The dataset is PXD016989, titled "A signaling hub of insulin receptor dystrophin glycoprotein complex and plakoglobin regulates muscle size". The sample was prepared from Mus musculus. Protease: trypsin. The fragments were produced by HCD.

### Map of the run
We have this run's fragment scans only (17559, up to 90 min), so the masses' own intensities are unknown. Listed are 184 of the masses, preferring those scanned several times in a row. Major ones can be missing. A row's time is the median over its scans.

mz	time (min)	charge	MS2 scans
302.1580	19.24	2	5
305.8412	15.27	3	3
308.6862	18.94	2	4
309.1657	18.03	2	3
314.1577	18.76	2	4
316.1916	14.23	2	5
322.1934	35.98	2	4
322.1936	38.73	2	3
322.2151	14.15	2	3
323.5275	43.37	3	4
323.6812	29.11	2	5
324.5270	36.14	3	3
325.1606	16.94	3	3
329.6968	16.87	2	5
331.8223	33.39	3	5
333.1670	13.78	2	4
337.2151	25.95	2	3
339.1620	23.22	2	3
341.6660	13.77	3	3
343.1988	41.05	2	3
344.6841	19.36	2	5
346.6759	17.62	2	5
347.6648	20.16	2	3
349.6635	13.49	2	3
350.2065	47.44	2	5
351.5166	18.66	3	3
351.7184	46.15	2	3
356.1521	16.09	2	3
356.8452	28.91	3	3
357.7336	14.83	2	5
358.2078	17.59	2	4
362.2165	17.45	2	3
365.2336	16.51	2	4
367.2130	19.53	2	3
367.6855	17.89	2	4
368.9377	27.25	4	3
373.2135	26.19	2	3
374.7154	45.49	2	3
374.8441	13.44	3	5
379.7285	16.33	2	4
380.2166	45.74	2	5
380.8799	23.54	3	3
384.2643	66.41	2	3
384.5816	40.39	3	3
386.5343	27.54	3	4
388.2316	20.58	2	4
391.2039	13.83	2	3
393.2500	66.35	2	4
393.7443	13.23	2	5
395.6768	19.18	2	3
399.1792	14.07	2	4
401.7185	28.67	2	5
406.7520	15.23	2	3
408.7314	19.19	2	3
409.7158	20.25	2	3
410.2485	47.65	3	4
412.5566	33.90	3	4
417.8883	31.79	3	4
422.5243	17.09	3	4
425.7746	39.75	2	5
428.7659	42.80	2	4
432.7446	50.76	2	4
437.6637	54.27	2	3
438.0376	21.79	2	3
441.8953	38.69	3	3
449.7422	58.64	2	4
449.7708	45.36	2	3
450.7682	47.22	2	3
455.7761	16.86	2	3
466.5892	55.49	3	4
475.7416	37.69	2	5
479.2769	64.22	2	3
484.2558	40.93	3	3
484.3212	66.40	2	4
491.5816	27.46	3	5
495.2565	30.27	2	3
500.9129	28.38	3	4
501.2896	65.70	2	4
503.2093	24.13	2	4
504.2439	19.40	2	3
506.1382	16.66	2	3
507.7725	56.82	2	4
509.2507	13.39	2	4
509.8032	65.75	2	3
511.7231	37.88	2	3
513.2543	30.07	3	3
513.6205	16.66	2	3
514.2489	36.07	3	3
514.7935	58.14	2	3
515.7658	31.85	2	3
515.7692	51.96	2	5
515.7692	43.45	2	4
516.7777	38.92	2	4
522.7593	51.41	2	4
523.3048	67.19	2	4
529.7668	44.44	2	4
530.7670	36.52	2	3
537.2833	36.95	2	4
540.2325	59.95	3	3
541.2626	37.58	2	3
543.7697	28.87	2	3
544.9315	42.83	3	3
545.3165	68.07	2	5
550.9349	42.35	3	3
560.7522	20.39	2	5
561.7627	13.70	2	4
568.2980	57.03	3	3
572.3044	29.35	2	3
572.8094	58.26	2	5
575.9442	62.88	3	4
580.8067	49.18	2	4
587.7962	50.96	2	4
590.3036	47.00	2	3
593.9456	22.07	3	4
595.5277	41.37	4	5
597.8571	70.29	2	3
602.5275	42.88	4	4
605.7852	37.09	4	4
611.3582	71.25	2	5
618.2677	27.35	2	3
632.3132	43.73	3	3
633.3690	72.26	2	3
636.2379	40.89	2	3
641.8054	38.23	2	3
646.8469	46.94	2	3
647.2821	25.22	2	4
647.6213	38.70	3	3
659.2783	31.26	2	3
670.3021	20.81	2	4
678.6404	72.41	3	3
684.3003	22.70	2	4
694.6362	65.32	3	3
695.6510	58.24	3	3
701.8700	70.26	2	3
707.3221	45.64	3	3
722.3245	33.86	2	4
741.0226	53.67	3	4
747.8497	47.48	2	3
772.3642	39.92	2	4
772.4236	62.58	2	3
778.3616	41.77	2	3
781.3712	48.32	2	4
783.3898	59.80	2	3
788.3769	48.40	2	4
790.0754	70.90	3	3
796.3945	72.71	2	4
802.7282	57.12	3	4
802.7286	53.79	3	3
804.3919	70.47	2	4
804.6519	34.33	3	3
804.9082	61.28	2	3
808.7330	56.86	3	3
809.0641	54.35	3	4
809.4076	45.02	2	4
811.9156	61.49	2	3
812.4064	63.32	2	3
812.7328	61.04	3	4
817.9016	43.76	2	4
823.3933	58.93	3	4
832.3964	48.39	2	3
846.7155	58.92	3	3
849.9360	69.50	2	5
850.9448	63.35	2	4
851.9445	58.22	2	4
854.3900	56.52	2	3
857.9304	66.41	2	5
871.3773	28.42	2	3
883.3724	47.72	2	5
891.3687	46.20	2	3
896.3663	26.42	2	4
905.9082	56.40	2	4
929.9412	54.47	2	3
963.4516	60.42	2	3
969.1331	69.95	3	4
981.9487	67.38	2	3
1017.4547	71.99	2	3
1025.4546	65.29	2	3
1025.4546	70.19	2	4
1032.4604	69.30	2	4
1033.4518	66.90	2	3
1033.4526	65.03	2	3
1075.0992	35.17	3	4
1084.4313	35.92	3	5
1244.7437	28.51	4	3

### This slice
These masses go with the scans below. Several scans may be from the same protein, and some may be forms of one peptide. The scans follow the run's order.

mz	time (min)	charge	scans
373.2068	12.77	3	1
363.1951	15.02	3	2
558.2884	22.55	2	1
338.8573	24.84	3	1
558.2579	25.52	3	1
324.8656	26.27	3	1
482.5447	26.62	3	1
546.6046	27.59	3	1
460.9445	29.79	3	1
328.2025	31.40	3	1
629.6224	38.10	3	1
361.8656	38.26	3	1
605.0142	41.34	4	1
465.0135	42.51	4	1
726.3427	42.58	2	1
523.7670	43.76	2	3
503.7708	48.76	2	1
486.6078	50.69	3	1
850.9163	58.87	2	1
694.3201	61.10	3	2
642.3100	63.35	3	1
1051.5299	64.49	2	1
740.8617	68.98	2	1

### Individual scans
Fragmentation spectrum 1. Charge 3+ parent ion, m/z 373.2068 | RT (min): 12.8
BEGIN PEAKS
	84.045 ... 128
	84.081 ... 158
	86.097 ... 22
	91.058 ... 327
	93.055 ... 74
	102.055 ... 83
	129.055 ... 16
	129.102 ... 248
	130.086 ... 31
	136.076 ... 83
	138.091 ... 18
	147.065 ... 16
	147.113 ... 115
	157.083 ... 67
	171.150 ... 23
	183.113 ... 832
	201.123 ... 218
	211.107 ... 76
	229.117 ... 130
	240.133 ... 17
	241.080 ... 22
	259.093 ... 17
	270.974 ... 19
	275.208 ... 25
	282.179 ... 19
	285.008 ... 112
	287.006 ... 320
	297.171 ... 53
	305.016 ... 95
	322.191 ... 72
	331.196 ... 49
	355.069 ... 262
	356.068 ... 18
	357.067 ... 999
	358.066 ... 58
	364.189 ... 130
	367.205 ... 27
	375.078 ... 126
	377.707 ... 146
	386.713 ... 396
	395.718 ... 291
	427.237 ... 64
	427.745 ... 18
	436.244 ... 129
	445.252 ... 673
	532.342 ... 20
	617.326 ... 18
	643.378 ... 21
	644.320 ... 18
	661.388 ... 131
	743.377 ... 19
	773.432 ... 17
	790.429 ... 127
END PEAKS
Interpreted peaks: y1 +K at 147.113; y2 +K at 275.208; y4 +EK at 532.342; y5 +E at 661.388; y5(2+) at 331.196; y6 +E at 790.429; y6(2+) at 395.718; y7(2+) +V at 445.252; y7(3+) at 297.171; b2 +EV at 229.117; y1-H2O at 129.102; y1-NH3 at 130.086; y5-H2O at 643.378; y5-H2O(2+) at 322.191; y6-H2O(2+) at 386.713; y7-H2O(2+) at 436.244; b2-H2O at 211.107; a1 at 102.055; a2 at 201.123; p-H2O(3+) at 367.205; E-H2O immonium at 84.045; K-NH3 immonium at 84.081
Top hit: EVVEEEKKK
Confidence in the match: 99%

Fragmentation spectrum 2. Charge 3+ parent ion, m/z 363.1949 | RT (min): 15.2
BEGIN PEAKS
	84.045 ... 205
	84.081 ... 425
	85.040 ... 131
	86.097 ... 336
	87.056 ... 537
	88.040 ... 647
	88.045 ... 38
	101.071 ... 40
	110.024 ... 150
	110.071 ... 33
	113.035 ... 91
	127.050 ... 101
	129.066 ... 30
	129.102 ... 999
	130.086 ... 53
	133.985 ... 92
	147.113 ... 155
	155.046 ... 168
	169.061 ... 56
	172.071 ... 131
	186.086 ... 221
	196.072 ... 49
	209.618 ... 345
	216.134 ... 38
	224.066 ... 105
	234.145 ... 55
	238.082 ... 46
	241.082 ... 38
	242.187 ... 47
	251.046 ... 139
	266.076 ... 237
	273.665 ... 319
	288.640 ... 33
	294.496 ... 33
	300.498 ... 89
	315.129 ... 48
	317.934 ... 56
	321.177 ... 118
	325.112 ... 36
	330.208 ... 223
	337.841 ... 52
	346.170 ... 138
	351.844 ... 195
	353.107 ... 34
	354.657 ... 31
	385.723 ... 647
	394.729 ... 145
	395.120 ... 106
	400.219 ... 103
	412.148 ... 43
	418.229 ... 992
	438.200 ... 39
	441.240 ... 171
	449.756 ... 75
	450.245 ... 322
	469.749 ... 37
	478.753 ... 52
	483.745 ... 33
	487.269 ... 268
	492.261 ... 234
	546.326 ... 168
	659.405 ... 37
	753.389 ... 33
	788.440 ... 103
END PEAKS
Interpreted peaks: y1 +K at 147.113; y2 +S at 234.145; y3 +S at 321.177; y4 +P at 418.229; y4(2+) at 209.618; y5 +K at 546.326; y5(2+) at 273.665; y6 +I at 659.405; y6(2+) at 330.208; y7 +E at 788.440; y7(2+) at 394.729; y9(2+) +GQ at 487.269; b2 +NG at 172.071; y1-H2O at 129.102; y1-NH3 at 130.086; y2-H2O at 216.134; y4-H2O at 400.219; y7-H2O(2+) at 385.723; y8-H2O(2+) at 449.756; y8-NH3(2+) at 450.245; y9-NH3(2+) at 478.753; b2-NH3 at 155.046; b4-NH3 at 412.148; a1 at 87.056; internal-GQ at 186.086; internal-IK at 242.187; internal-GQE at 315.129; E-H2O immonium at 84.045; K-NH3 immonium at 84.081; L/I immonium at 86.097; Q immonium at 101.071
Top hit: NGQEIKPSSK
Confidence in the match: 99%

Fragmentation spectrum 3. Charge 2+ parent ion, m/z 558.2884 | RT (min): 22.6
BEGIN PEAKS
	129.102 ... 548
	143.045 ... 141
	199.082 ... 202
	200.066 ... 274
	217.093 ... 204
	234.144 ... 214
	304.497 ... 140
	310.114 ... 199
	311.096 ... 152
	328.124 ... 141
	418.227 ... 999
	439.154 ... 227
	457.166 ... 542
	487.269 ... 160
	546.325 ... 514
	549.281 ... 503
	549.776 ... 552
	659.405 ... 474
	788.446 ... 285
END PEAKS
Against scan 2, the neutral mass is about 28.00 Da heavier. Recurring here: that scan's y2, y4, y5, y6, y7 and y9(2+). Shifted by that mass: scan 2's b2 to 200.066.
Interpreted peaks: y2 +SK at 234.144; y4 +PS at 418.227; y5 +K at 546.325; y6 +I at 659.405; y7 +E at 788.446; y9(2+) +GQ at 487.269; b1 +(+27.99)-N at 143.045; b2 +G at 200.066; b3 +Q at 328.124; b4 +E at 457.166; y1-H2O at 129.102; b3-H2O at 310.114; b3-NH3 at 311.096; b4-H2O at 439.154; p-H2O(2+) at 549.281; p-NH3(2+) at 549.776
Top hit: (+27.99)-NGQEIKPSSK
Confidence in the match: 90%

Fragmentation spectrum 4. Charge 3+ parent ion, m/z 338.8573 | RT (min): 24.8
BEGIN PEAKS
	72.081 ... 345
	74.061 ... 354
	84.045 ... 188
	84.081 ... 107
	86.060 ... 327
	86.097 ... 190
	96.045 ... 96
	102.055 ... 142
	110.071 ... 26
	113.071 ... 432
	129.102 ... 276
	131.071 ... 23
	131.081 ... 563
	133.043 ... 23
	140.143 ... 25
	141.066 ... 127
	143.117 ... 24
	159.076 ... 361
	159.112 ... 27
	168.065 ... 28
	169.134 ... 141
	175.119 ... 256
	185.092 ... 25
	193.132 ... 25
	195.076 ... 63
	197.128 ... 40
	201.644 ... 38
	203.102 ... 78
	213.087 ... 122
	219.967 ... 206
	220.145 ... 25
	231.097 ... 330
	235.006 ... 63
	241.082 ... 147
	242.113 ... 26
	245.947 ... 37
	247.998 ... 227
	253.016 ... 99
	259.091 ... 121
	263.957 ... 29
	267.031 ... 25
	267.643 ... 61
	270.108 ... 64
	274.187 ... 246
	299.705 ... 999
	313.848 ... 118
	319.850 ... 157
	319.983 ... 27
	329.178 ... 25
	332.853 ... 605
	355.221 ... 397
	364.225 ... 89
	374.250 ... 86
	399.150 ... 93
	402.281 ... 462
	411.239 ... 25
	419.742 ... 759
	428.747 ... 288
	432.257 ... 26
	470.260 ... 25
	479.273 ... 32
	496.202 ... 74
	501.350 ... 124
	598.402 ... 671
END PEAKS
Interpreted peaks: y1 +R at 175.119; y2 +V at 274.187; y3 +K at 402.281; y3(2+) at 201.644; y4 +V at 501.350; y5 +P at 598.402; y5(2+) at 299.705; y6(2+) +E at 364.225; y7(2+) +E at 428.747; y8(2+) +T at 479.273; y8(3+) at 319.850; b2 +GT at 159.076; y3-NH3(2+) at 193.132; y6-H2O(2+) at 355.221; y7-H2O(2+) at 419.742; y8-H2O(2+) at 470.260; b2-H2O at 141.066; b3-H2O at 270.108; b4-H2O at 399.150; b5-H2O at 496.202; a2 at 131.081; p-H2O(3+) at 332.853; internal-PV-CO at 169.134; internal-PV at 197.128; internal-TE-CO at 203.102; internal-TE-H2O at 213.087; internal-TE at 231.097; internal-EE-H2O at 241.082; internal-EE at 259.091; V immonium at 72.081; T immonium at 74.061; E-H2O immonium at 84.045; K-NH3 immonium at 84.081; E immonium at 102.055
Top hit: GTEEPVKVR
Confidence in the match: 99%

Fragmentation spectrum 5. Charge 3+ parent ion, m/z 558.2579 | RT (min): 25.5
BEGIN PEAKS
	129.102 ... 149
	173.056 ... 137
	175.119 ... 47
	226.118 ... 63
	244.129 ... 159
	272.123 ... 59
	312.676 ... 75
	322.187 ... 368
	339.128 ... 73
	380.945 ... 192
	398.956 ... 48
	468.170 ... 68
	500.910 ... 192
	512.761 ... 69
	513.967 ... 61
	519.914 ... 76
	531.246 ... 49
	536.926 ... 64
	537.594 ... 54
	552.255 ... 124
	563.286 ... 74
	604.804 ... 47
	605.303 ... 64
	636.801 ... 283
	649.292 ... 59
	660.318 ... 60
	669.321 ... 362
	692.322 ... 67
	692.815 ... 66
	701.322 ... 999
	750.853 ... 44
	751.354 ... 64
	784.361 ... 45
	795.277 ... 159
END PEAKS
Interpreted peaks: y1 +R at 175.119; y5(2+) at 312.676; y8(2+) +RED at 512.761; y9(2+) +T at 563.286; y10(2+) +M(+15.99) at 636.801; y11(2+) +E at 701.322; y12(2+) +V at 750.853; y12(3+) at 500.910; y13(3+) +G at 519.914; b2 +DG at 173.056; b3 +V at 272.123; y10-CH4SO(2+) at 604.804; y11-CH4SO(2+) at 669.321; y11-H2O(2+) at 692.322; y11-NH3(2+) at 692.815; a3 at 244.129; p-CH4SO(3+) at 536.926; p-H2O(3+) at 552.255; y10-CH4SO(2+) M+1 at 605.303; y12(2+) M+1 at 751.354
Top hit: DGVEM(+15.99)TREDSYKAR
Confidence in the match: 99%

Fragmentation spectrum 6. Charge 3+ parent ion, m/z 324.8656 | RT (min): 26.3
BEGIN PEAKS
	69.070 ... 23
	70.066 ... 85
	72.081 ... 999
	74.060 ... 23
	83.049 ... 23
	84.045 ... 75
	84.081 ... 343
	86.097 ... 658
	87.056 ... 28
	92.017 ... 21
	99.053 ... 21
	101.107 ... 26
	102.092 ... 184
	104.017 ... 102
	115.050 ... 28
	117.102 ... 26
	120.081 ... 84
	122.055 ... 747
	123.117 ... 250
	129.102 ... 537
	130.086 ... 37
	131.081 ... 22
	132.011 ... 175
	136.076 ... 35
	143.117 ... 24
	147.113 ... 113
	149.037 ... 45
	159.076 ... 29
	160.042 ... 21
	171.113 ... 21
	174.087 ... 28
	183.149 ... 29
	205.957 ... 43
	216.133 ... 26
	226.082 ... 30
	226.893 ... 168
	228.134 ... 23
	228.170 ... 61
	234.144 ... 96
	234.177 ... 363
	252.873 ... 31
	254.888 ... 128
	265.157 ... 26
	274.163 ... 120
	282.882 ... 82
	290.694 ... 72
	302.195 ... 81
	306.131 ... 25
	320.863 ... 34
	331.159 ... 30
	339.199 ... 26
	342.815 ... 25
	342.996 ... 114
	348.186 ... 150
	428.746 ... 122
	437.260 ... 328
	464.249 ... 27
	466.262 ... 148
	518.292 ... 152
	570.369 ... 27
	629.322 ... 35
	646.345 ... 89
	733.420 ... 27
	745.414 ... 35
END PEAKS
Interpreted peaks: y1 +K at 147.113; y1(2+) at 74.060; y2 +S at 234.144; y3 +N at 348.186; y5 +GL at 518.292; y6 +Q at 646.345; y7 +V at 745.414; y8(2+) +K at 437.260; b2 +VK at 228.170; y1-H2O at 129.102; y1-NH3 at 130.086; y2-H2O at 216.133; y3-NH3 at 331.159; y6-NH3 at 629.322; y8-NH3(2+) at 428.746; V immonium at 72.081; Q-NH3 immonium at 84.045; K-NH3 immonium at 84.081; L/I immonium at 86.097; N immonium at 87.056; K immonium at 101.107
Top hit: VKVQGLNSK
Confidence in the match: 99%

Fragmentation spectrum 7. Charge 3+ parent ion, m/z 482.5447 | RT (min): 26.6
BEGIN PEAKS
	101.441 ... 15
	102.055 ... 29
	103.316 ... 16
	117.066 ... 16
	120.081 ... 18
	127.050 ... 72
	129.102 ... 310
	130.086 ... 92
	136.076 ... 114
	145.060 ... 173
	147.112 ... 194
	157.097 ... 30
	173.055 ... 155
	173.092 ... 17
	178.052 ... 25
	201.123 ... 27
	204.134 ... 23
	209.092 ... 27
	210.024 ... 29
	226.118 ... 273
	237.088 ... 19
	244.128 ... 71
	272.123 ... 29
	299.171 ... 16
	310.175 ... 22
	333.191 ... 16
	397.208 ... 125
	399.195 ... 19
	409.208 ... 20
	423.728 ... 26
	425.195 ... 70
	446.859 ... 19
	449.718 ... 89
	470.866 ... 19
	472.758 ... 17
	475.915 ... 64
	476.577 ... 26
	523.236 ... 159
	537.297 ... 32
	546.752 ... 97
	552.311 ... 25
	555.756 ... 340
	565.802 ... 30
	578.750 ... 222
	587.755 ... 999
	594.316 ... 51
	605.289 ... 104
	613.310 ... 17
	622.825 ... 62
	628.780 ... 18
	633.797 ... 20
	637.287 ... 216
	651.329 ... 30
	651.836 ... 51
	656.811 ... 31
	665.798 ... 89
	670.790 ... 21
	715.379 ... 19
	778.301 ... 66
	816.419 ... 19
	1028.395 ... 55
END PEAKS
Against scan 5, the neutral mass is about 227.14 Da lighter. Shared peaks include that scan's b2 and b3. Moved by the same mass, divided by the ion's charge: scan 5's y8(2+) to 399.195 (y6(2+) here), y9(2+) to 449.718 (y7(2+) here), y10(2+) to 523.236 (y8(2+) here), y11(2+) to 587.755 (y9(2+) here), y12(2+) to 637.287 (y10(2+) here).
Interpreted peaks: y1 +K at 147.112; y2 +Y at 310.175; y3 +S at 397.208; y6(2+) +RED at 399.195; y7(2+) +T at 449.718; y8(2+) +M(+15.99) at 523.236; y9(2+) +E at 587.755; y10(2+) +V at 637.287; y10(3+) at 425.195; y11(2+) +G at 665.798; b2 +DG at 173.055; b3 +V at 272.123; y1-H2O at 129.102; y1-NH3 at 130.086; y9-CH4SO(2+) at 555.756; y9-H2O(2+) at 578.750; y10-CH4SO(2+) at 605.289; y10-NH3(2+) at 628.780; y11-CH4SO(2+) at 633.797; a2 at 145.060; a3 at 244.128; internal-GV at 157.097; E immonium at 102.055; Y immonium at 136.076
Top hit: DGVEM(+15.99)TREDSYK
Confidence in the match: 99%

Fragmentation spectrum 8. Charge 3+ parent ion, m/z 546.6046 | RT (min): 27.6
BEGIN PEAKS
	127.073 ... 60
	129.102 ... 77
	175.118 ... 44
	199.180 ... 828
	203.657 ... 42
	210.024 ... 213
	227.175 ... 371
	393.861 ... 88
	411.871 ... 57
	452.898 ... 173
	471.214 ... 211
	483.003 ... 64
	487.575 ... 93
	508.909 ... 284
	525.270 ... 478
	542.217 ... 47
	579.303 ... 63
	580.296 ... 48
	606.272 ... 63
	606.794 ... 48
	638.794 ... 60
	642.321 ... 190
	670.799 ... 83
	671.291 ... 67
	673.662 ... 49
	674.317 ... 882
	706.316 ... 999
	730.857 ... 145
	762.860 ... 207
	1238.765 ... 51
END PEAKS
Interpreted peaks: y1 +R at 175.118; y9(2+) at 606.272; y10(2+) +E at 670.799; y11(2+) +A at 706.316; y11(3+) at 471.214; y12(2+) +L at 762.860; y12(3+) at 508.909; b2 +LL at 227.175; a2 at 199.180
Top hit: LLAEKEREM(+31.99)AEMR
Confidence in the match: 20%
Not ruled out: LLAEKEREMAEM(+31.99)R - 20%; something unlisted - 60%
The fragments leave the site open.

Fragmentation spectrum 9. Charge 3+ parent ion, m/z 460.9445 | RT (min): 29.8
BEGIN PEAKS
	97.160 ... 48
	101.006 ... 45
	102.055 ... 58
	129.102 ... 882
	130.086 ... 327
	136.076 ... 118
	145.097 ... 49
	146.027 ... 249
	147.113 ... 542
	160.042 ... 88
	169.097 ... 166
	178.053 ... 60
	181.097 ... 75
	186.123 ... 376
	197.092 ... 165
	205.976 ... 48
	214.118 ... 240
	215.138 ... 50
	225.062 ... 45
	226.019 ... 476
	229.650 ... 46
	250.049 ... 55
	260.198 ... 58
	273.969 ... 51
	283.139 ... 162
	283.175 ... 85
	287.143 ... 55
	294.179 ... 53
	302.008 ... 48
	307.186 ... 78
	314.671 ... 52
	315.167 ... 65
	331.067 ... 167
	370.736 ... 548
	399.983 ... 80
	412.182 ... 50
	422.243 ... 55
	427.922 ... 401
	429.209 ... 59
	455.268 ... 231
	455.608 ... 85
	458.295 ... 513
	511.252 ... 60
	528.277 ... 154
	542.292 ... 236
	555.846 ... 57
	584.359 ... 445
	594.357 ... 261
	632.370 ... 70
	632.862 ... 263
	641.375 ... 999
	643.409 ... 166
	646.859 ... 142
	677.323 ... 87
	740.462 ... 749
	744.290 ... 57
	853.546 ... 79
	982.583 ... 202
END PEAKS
Interpreted peaks: y1 +K at 147.113; y2 +I at 260.198; y4 +PT at 458.295; y4(2+) at 229.650; y6 +GK at 643.409; y7 +P at 740.462; y7(2+) at 370.736; y8 +L at 853.546; y9 +E at 982.583; y10(2+) +K at 555.846; y11(2+) +G at 584.359; y12(2+) +N at 641.375; y12(3+) at 427.922; b2 +VN at 214.118; b5 +GKE at 528.277; y1-H2O at 129.102; y1-NH3 at 130.086; y12-H2O(2+) at 632.370; y12-NH3(2+) at 632.862; b2-NH3 at 197.092; b5-NH3 at 511.252; a2 at 186.123; p-NH3(3+) at 455.268; internal-TI at 215.138; internal-PGK at 283.175; internal-GKE at 315.167; internal-NGKE at 429.209; internal-PGKPTI at 594.357; E immonium at 102.055
Top hit: VNGKELPGKPTIK
Confidence in the match: 99%

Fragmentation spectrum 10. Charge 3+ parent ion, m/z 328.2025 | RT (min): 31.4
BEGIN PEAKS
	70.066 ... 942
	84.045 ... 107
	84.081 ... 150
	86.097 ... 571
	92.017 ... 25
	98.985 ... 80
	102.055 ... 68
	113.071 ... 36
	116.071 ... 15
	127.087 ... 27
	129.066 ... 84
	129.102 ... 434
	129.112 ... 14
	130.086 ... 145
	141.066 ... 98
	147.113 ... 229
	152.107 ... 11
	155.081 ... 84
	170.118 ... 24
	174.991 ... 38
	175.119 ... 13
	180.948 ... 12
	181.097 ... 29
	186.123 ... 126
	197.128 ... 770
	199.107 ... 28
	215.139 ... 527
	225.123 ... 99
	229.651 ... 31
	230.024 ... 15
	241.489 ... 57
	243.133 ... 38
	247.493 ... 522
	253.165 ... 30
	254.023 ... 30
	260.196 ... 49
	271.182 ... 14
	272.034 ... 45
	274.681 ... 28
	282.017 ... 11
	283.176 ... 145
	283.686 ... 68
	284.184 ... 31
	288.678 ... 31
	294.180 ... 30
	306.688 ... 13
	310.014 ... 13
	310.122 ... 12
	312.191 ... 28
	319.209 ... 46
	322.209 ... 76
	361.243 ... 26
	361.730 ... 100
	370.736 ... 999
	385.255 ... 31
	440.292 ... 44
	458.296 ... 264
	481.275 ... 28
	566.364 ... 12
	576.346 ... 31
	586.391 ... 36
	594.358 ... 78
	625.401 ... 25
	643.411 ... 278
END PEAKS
Compared with scan 9, this peptide measures about 398.23 Da lighter. Shared peaks include scan 9's y1, y2, y4, y4(2+), y6 and y7(2+).
Interpreted peaks: y1 +K at 147.113; y2 +I at 260.196; y3 +T at 361.243; y4 +P at 458.296; y4(2+) at 229.651; y5 +K at 586.391; y6 +G at 643.411; y6(2+) at 322.209; y7(2+) +P at 370.736; y7(3+) at 247.493; b2 +EL at 243.133; y1-H2O at 129.102; y1-NH3 at 130.086; y6-H2O at 625.401; y7-H2O(2+) at 361.730; b2-H2O at 225.123; a1 at 102.055; a2 at 215.139; a3 at 312.191; internal-PG-CO at 127.087; internal-PG at 155.081; internal-PT-H2O at 181.097; internal-GK at 186.123; internal-PT at 199.107; internal-PGK at 283.176; internal-PGKPT at 481.275; internal-PGKPTI at 594.358; P immonium at 70.066; E-H2O immonium at 84.045; K-NH3 immonium at 84.081; L/I immonium at 86.097
Top hit: ELPGKPTIK
Confidence in the match: 99%

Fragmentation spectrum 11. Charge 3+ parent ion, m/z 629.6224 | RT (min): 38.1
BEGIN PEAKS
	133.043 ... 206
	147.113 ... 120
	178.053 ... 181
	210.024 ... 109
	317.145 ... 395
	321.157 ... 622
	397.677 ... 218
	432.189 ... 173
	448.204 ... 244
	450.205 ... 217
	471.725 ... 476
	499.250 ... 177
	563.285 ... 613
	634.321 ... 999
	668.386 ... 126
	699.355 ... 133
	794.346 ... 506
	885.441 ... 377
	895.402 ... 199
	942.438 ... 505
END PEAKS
Interpreted peaks: no ion series assigned
Top hit: unknown

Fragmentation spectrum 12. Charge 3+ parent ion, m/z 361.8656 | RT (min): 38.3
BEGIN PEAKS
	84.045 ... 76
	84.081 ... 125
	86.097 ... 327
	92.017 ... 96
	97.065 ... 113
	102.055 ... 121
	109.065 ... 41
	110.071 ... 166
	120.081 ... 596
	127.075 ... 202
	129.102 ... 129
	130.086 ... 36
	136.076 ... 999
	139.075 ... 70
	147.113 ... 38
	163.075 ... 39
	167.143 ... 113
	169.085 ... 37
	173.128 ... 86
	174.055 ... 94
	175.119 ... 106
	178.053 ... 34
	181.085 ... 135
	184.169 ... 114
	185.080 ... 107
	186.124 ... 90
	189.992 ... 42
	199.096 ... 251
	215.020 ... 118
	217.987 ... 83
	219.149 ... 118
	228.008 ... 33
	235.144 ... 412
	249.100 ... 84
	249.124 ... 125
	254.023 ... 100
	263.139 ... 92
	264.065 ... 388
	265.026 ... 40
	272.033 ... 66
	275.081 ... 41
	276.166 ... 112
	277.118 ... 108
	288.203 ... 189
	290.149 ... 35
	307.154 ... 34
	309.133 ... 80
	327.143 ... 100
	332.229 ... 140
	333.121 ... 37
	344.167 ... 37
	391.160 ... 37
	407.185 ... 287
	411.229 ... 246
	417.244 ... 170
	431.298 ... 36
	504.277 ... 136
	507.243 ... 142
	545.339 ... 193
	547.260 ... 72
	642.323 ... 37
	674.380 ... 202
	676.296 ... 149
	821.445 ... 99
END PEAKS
Interpreted peaks: y1 +K at 147.113; y3 +GK at 332.229; y4 +V at 431.298; y5 +N at 545.339; y6 +E at 674.380; y7 +F at 821.445; y7(2+) at 411.229; b2 +YV at 263.139; y1-H2O at 129.102; y1-NH3 at 130.086; a2 at 235.144; internal-FEN at 391.160; E-H2O immonium at 84.045; K-NH3 immonium at 84.081; E immonium at 102.055; F immonium at 120.081; Y immonium at 136.076
Top hit: YVFENVGKK
Confidence in the match: 99%

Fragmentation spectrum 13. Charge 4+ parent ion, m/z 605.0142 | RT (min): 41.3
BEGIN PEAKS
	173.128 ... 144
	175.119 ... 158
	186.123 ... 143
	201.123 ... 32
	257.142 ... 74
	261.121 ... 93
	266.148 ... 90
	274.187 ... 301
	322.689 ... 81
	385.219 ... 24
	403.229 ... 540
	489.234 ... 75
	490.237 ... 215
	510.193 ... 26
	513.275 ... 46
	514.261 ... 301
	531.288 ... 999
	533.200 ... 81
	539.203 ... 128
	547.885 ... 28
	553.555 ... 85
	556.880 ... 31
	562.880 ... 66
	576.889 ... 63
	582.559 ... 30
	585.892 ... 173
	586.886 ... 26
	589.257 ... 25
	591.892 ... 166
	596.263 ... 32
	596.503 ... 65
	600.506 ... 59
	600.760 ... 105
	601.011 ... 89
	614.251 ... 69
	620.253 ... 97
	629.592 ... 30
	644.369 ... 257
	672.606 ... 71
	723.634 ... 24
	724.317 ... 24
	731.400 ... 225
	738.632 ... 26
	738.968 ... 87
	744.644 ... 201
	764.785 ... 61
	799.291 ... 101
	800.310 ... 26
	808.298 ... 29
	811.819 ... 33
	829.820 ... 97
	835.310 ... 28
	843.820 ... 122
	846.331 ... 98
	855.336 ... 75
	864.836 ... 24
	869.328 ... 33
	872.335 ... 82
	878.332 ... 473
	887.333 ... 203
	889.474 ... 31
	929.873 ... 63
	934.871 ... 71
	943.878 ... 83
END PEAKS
Interpreted peaks: y1 +R at 175.119; y4 +LQD at 531.288; y4(2+) at 266.148; y6 +LS at 731.400; b14(2+) at 843.820; b16(2+) +LS at 943.878; y4-H2O at 513.275; y4-NH3 at 514.261; y4-H2O(2+) at 257.142; y12-NH3(2+) at 724.317; b9-NH3(2+) at 533.200; b14-NH3(2+) at 835.310; b16-H2O(2+) at 934.871; p-H2O(4+) at 600.506; p-NH3(4+) at 600.760; p-NH3(4+) M+1 at 601.011
Top hit: DDFRGQM(+15.99)SEITDDC(+57.02)LSLQDR
Confidence in the match: 55%
Not ruled out: something unlisted - 45%

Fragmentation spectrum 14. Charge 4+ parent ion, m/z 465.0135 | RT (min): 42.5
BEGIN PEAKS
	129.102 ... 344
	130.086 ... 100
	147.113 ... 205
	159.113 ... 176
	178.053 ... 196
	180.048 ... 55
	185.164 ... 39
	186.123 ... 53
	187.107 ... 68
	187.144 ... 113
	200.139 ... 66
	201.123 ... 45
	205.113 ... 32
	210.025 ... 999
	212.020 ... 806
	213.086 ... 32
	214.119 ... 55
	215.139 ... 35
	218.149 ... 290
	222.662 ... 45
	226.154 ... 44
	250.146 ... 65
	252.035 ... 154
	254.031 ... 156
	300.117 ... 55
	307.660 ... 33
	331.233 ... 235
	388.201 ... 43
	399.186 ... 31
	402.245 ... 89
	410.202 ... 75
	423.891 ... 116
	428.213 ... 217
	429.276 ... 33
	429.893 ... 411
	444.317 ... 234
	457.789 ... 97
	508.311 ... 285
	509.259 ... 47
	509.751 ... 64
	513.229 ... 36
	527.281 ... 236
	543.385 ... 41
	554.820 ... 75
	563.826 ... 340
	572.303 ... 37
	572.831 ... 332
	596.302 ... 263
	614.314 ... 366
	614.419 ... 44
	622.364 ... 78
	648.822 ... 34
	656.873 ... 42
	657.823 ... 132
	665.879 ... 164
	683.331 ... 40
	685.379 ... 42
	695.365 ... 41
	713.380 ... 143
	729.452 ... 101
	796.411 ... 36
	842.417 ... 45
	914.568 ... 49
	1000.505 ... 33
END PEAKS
Interpreted peaks: y1 +K at 147.113; y2 +A at 218.149; y3 +L at 331.233; y4 +I at 444.317; y4(2+) at 222.662; y5 +V at 543.385; y6 +A at 614.419; y7 +D at 729.452; y8(2+) +K at 429.276; y9 +G at 914.568; y9(2+) at 457.789; y10(2+) +T at 508.311; y11(2+) +E at 572.831; y12(2+) +V at 622.364; y13(2+) +S at 665.879; b2 +KP at 226.154; b4 +DS at 428.213; b5 +V at 527.281; b6 +S at 614.314; b6(2+) at 307.660; b7 +V at 713.380; b8 +E at 842.417; b13(2+) at 657.823; y1-H2O at 129.102; y1-NH3 at 130.086; y2-H2O at 200.139; y2-NH3 at 201.123; y11-H2O(2+) at 563.826; y13-H2O(2+) at 656.873; b4-H2O at 410.202; b6-H2O at 596.302; b7-H2O at 695.365; b13-H2O(2+) at 648.822; internal-SV-CO at 159.113; internal-GK at 186.123; internal-SV at 187.107; internal-PD at 213.086; internal-PDS at 300.117; internal-PDSV at 399.186
Top hit: KPDSVSVETGKDAVILAK
Confidence in the match: 99%

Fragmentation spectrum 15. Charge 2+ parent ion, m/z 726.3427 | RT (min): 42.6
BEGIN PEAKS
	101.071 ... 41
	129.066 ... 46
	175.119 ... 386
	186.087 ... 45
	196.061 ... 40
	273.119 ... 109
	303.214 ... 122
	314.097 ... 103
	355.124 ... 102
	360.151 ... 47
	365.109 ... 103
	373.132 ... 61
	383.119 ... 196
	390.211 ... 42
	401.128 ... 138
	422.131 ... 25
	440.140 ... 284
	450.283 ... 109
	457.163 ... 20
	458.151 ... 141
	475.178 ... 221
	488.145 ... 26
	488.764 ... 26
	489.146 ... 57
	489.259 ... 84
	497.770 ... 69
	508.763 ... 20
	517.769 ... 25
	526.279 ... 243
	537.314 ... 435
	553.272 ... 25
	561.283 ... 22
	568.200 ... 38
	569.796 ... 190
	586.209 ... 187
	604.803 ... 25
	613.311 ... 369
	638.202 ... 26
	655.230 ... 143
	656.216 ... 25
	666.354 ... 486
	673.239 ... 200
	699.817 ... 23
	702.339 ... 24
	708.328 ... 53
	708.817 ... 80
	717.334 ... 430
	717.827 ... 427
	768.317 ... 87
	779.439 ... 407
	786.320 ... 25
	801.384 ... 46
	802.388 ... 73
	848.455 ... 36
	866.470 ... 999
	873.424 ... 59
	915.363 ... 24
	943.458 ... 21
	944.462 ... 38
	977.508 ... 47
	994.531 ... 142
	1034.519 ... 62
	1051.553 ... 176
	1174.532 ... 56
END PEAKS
Interpreted peaks: y1 +R at 175.119; y2 +K at 303.214; y3 +F at 450.283; y4 +S at 537.314; y5 +E at 666.354; y6 +L at 779.439; y7 +S at 866.470; y8 +Q at 994.531; y8(2+) at 497.770; y9 +G at 1051.553; y9(2+) at 526.279; y10(2+) +S at 569.796; y11(2+) +S at 613.311; b3 +(-17.03)-QDS at 314.097; b4 +S at 401.128; b5 +G at 458.151; b6 +Q at 586.209; b7 +S at 673.239; b8 +L at 786.320; b9 +E at 915.363; y7-H2O at 848.455; y8-NH3 at 977.508; y8-H2O(2+) at 488.764; y8-NH3(2+) at 489.259; y9-NH3 at 1034.519; y9-NH3(2+) at 517.769; y10-NH3(2+) at 561.283; y11-NH3(2+) at 604.803; b4-H2O at 383.119; b5-H2O at 440.140; b6-H2O at 568.200; b7-H2O at 655.230; b7-NH3 at 656.216; b8-H2O at 768.317; a4 at 373.132; p-H2O(2+) at 717.334; p-NH3(2+) at 717.827; internal-GQ at 186.087; internal-SGQ at 273.119; internal-SSGQ at 360.151; Q immonium at 101.071
Top hit: (-17.03)-QDSSGQSLESFKR
Confidence in the match: 99%

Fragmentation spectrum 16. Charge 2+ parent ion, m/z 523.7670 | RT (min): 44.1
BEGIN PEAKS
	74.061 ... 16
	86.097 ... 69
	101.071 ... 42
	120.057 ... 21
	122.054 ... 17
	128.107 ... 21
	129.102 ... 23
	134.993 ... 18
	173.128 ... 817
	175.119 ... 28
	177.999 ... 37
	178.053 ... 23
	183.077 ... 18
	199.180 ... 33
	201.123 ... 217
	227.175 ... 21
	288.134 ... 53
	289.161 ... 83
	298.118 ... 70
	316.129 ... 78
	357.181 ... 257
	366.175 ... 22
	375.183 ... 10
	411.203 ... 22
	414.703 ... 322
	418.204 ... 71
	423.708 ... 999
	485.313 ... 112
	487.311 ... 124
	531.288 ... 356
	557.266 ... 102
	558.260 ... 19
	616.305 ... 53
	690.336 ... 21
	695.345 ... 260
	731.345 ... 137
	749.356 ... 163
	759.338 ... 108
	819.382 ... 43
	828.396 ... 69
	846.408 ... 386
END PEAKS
Interpreted peaks: no ion series assigned
Top hit: unidentified

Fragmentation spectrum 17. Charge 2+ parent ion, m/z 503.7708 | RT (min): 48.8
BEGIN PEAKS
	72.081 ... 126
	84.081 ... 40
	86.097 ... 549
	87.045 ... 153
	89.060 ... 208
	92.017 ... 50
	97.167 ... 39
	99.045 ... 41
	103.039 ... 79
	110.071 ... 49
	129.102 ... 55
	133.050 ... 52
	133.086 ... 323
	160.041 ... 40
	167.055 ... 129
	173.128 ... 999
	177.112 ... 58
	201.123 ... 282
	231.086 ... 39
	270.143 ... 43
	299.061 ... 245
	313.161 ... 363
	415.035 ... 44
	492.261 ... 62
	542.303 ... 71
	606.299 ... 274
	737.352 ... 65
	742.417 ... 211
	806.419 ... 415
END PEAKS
Interpreted peaks: no ion series assigned
Top hit: not identified

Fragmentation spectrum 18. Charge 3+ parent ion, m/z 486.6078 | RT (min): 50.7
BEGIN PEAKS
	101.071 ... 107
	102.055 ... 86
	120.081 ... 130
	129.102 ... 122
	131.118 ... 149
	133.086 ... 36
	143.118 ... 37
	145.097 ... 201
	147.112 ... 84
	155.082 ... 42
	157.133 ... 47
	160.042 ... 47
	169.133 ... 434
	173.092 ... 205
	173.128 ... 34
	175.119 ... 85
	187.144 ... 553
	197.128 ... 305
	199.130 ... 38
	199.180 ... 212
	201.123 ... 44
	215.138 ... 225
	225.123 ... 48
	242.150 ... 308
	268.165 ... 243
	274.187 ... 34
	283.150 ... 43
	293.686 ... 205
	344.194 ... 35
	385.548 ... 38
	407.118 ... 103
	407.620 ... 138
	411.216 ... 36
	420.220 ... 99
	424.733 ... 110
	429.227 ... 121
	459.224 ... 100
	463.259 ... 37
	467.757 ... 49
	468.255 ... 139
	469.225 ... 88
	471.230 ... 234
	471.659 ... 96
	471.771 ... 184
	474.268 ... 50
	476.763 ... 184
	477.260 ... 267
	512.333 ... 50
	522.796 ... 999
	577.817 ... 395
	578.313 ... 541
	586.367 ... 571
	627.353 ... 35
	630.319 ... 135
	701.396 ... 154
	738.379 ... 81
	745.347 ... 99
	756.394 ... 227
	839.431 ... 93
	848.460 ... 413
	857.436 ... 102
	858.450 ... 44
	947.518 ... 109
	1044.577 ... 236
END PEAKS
Interpreted peaks: y1 +R at 175.119; y2 +V at 274.187; y5 +PSK at 586.367; y5(2+) at 293.686; y6 +D at 701.396; y7 +F at 848.460; y7(2+) at 424.733; y8 +V at 947.518; y8(2+) at 474.268; y9 +P at 1044.577; y9(2+) at 522.796; b2 +AT at 173.092; y10-H2O(2+) at 577.817; y10-NH3(2+) at 578.313; b2-H2O at 155.082; b3-H2O at 268.165; a2 at 145.097; internal-PV-CO at 169.133; internal-TI-CO at 187.144; internal-PV at 197.128; internal-TI at 215.138; internal-IQ at 242.150; internal-PVF at 344.194; internal-PVFD at 459.224; Q immonium at 101.071; F immonium at 120.081
Top hit: ATIQPVFDPSKVR
Confidence in the match: 99%

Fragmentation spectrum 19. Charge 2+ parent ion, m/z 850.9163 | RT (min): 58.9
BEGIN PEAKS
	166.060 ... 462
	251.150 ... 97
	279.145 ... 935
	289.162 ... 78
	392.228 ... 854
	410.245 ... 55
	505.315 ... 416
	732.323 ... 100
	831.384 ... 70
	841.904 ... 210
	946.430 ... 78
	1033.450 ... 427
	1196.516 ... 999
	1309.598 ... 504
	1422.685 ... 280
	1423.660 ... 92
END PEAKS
Interpreted peaks: y3 +GGR at 289.162; y7 at 732.323; y8 +V at 831.384; y9 +D at 946.430; y10 +S at 1033.450; y11 +Y at 1196.516; y12 +I at 1309.598; y13 +L at 1422.685; b1 +(+27.99)-H at 166.060; b2 +I at 279.145; b3 +L at 392.228; b4 +I at 505.315; a2 at 251.150; p-H2O(2+) at 841.904
Top hit: (+27.99)-HILIYSDVAQEDGGR
Confidence in the match: 90%

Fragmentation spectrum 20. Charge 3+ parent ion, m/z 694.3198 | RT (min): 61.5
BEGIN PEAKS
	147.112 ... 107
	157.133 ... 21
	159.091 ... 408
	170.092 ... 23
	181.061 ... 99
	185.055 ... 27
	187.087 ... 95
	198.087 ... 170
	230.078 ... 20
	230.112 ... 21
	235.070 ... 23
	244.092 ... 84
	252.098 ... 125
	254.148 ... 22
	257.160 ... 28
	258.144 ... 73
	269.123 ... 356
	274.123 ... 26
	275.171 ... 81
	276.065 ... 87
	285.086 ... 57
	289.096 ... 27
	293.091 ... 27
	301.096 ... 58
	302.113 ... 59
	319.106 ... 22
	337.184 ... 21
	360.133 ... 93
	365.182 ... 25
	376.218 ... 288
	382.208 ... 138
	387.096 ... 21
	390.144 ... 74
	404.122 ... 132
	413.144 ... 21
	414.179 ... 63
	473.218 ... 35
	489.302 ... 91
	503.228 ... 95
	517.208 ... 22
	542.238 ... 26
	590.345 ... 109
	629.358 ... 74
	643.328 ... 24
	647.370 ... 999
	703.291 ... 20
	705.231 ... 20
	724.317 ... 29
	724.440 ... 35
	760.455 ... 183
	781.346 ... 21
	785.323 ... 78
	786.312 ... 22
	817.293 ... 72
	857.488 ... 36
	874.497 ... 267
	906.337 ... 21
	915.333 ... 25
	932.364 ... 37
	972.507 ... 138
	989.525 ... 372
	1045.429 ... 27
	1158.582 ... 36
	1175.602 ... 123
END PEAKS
Interpreted peaks: y1 +K at 147.112; y2 +Q at 275.171; y3 +T at 376.218; y4 +L at 489.302; y5 +T at 590.345; y6 +G at 647.370; y7 +L at 760.455; y8 +N at 874.497; y9 +D at 989.525; y10 +W at 1175.602; b2 +C(+57.02)Q at 289.096; b3 +T at 390.144; b4 +I at 503.228; b7 +C(+57.02)DQ at 906.337; y2-H2O at 257.160; y2-NH3 at 258.144; y6-H2O at 629.358; y10-NH3 at 1158.582; y11-H2O(2+) at 643.328; y13-NH3(2+) at 781.346; internal-DN at 230.078; internal-QT at 230.112; internal-DQ at 244.092; internal-IC(+57.02) at 274.123; internal-C(+57.02)D at 276.065; internal-WD at 302.113; internal-C(+57.02)DQ at 404.122; internal-IC(+57.02)DQ at 517.208; W immonium at 159.091
Top hit: C(+57.02)QTIC(+57.02)DQWDNLGTLTQK
Confidence in the match: 75%
Not ruled out: something unlisted - 25%

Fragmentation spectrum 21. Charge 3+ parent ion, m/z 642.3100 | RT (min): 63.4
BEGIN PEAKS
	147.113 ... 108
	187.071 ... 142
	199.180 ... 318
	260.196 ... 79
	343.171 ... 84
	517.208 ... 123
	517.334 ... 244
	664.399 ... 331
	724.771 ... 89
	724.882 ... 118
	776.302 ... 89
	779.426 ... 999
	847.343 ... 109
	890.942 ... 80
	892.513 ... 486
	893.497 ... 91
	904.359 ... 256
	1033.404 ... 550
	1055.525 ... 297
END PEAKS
Interpreted peaks: y1 +K at 147.113; y2 +L at 260.196; y5 +SGL at 517.334; y6 +F at 664.399; y7 +D at 779.426; y8 +L at 892.513; y17(2+) at 890.942; b8 at 776.302; b9 +A at 847.343; b10 +G at 904.359; b11 +E at 1033.404; b11(2+) at 517.208; internal-DA at 187.071
Top hit: SGDGKSEDAGELDFSGLLK
Confidence in the match: 99%

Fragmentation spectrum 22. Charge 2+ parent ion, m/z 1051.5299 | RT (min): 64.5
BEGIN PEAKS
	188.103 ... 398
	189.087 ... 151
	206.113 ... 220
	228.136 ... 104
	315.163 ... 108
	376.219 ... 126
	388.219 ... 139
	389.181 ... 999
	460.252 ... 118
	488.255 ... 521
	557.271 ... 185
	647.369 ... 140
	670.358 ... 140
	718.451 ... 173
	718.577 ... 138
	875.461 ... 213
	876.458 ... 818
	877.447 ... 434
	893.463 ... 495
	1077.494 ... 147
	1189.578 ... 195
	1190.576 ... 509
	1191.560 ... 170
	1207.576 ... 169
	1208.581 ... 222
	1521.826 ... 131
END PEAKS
Interpreted peaks: no ion series assigned
Top hit: no peptide assigned

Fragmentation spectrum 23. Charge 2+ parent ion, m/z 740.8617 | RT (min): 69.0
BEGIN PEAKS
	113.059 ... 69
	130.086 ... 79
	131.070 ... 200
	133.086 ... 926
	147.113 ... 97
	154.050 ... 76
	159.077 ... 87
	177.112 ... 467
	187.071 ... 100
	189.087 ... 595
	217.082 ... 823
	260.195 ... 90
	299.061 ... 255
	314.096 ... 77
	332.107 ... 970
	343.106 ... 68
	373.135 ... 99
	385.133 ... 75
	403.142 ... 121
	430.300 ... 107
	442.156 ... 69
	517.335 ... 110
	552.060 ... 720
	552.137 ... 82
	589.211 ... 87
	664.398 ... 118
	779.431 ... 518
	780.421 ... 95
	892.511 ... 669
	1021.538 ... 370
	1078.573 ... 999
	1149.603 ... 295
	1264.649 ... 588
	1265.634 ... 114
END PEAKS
Compared with scan 21, the neutral mass is about 444.20 Da lighter. The peaks in common include scan 21's y1, y2, y5, y6, y7 and y8. Moved by the same mass: that scan's b8 to 332.107 (b3 here), b9 to 403.142 (b4 here), b11 to 589.211 (b6 here).
Interpreted peaks: y1 +K at 147.113; y2 +L at 260.195; y4 +GL at 430.300; y5 +S at 517.335; y6 +F at 664.398; y7 +D at 779.431; y8 +L at 892.511; y9 +E at 1021.538; y10 +G at 1078.573; y11 +A at 1149.603; y12 +D at 1264.649; b2 +SE at 217.082; b3 +D at 332.107; b4 +A at 403.142; b6 +GE at 589.211; y1-NH3 at 130.086; b3-H2O at 314.096; b4-H2O at 385.133; b5-H2O at 442.156; a2 at 189.087; internal-DA-CO at 159.077; internal-DA at 187.071; internal-EDAG at 373.135
Top hit: SEDAGELDFSGLLK
Confidence in the match: 99%

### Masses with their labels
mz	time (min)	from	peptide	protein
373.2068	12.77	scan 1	EVVEEEKKK	Mybpc2
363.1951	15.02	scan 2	NGQEIKPSSK	Mybpc2
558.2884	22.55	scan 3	(+27.99)-NGQEIKPSSK	Mybpc2
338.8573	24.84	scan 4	GTEEPVKVR	Flnc
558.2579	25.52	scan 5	DGVEM(+15.99)TREDSYKAR	Mybpc2
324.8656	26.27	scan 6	VKVQGLNSK	Flnc
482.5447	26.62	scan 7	DGVEM(+15.99)TREDSYK	Mybpc2
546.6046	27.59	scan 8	LLAEKEREM(+31.99)AEMR (only a guess)	Lmna, if the peptide is right
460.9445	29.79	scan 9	VNGKELPGKPTIK	Mybpc2
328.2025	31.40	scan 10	ELPGKPTIK	Mybpc2
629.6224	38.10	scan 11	unlabelled	-
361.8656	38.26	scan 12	YVFENVGKK	Mybpc2
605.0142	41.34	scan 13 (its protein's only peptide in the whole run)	DDFRGQM(+15.99)SEITDDC(+57.02)LSLQDR (uncertain)	Crygb, if the peptide is right (rests on one peptide)
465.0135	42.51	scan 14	KPDSVSVETGKDAVILAK	Mybpc2
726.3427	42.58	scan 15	(-17.03)-QDSSGQSLESFKR	Mybpc2
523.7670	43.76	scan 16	unlabelled	-
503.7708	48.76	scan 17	unlabelled	-
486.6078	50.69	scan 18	ATIQPVFDPSKVR	Flnc
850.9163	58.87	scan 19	(+27.99)-HILIYSDVAQEDGGR	Mybpc2
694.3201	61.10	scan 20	C(+57.02)QTIC(+57.02)DQWDNLGTLTQK (uncertain)	-
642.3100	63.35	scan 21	SGDGKSEDAGELDFSGLLK	Mybpc2
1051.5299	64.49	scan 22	unlabelled	-
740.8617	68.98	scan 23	SEDAGELDFSGLLK	Mybpc2

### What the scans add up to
- Scans 1, 2, 3, 5, 7, 9, 10, 12, 14, 15, 19, 21 and 23: 12 peptides of Myosin-binding protein C, fast-type (Mybpc2, Q5XKE0). These scans cover residues 53-83, 154-185, 188-196, 287-305, 376-389 and 399-413 of its 1136 residues.
- Scans 4, 6 and 18: 3 peptides of Filamin-C (Flnc, Q8VHX6). These scans cover residues 519-527, 970-978 and 1148-1160 of its 2726 residues.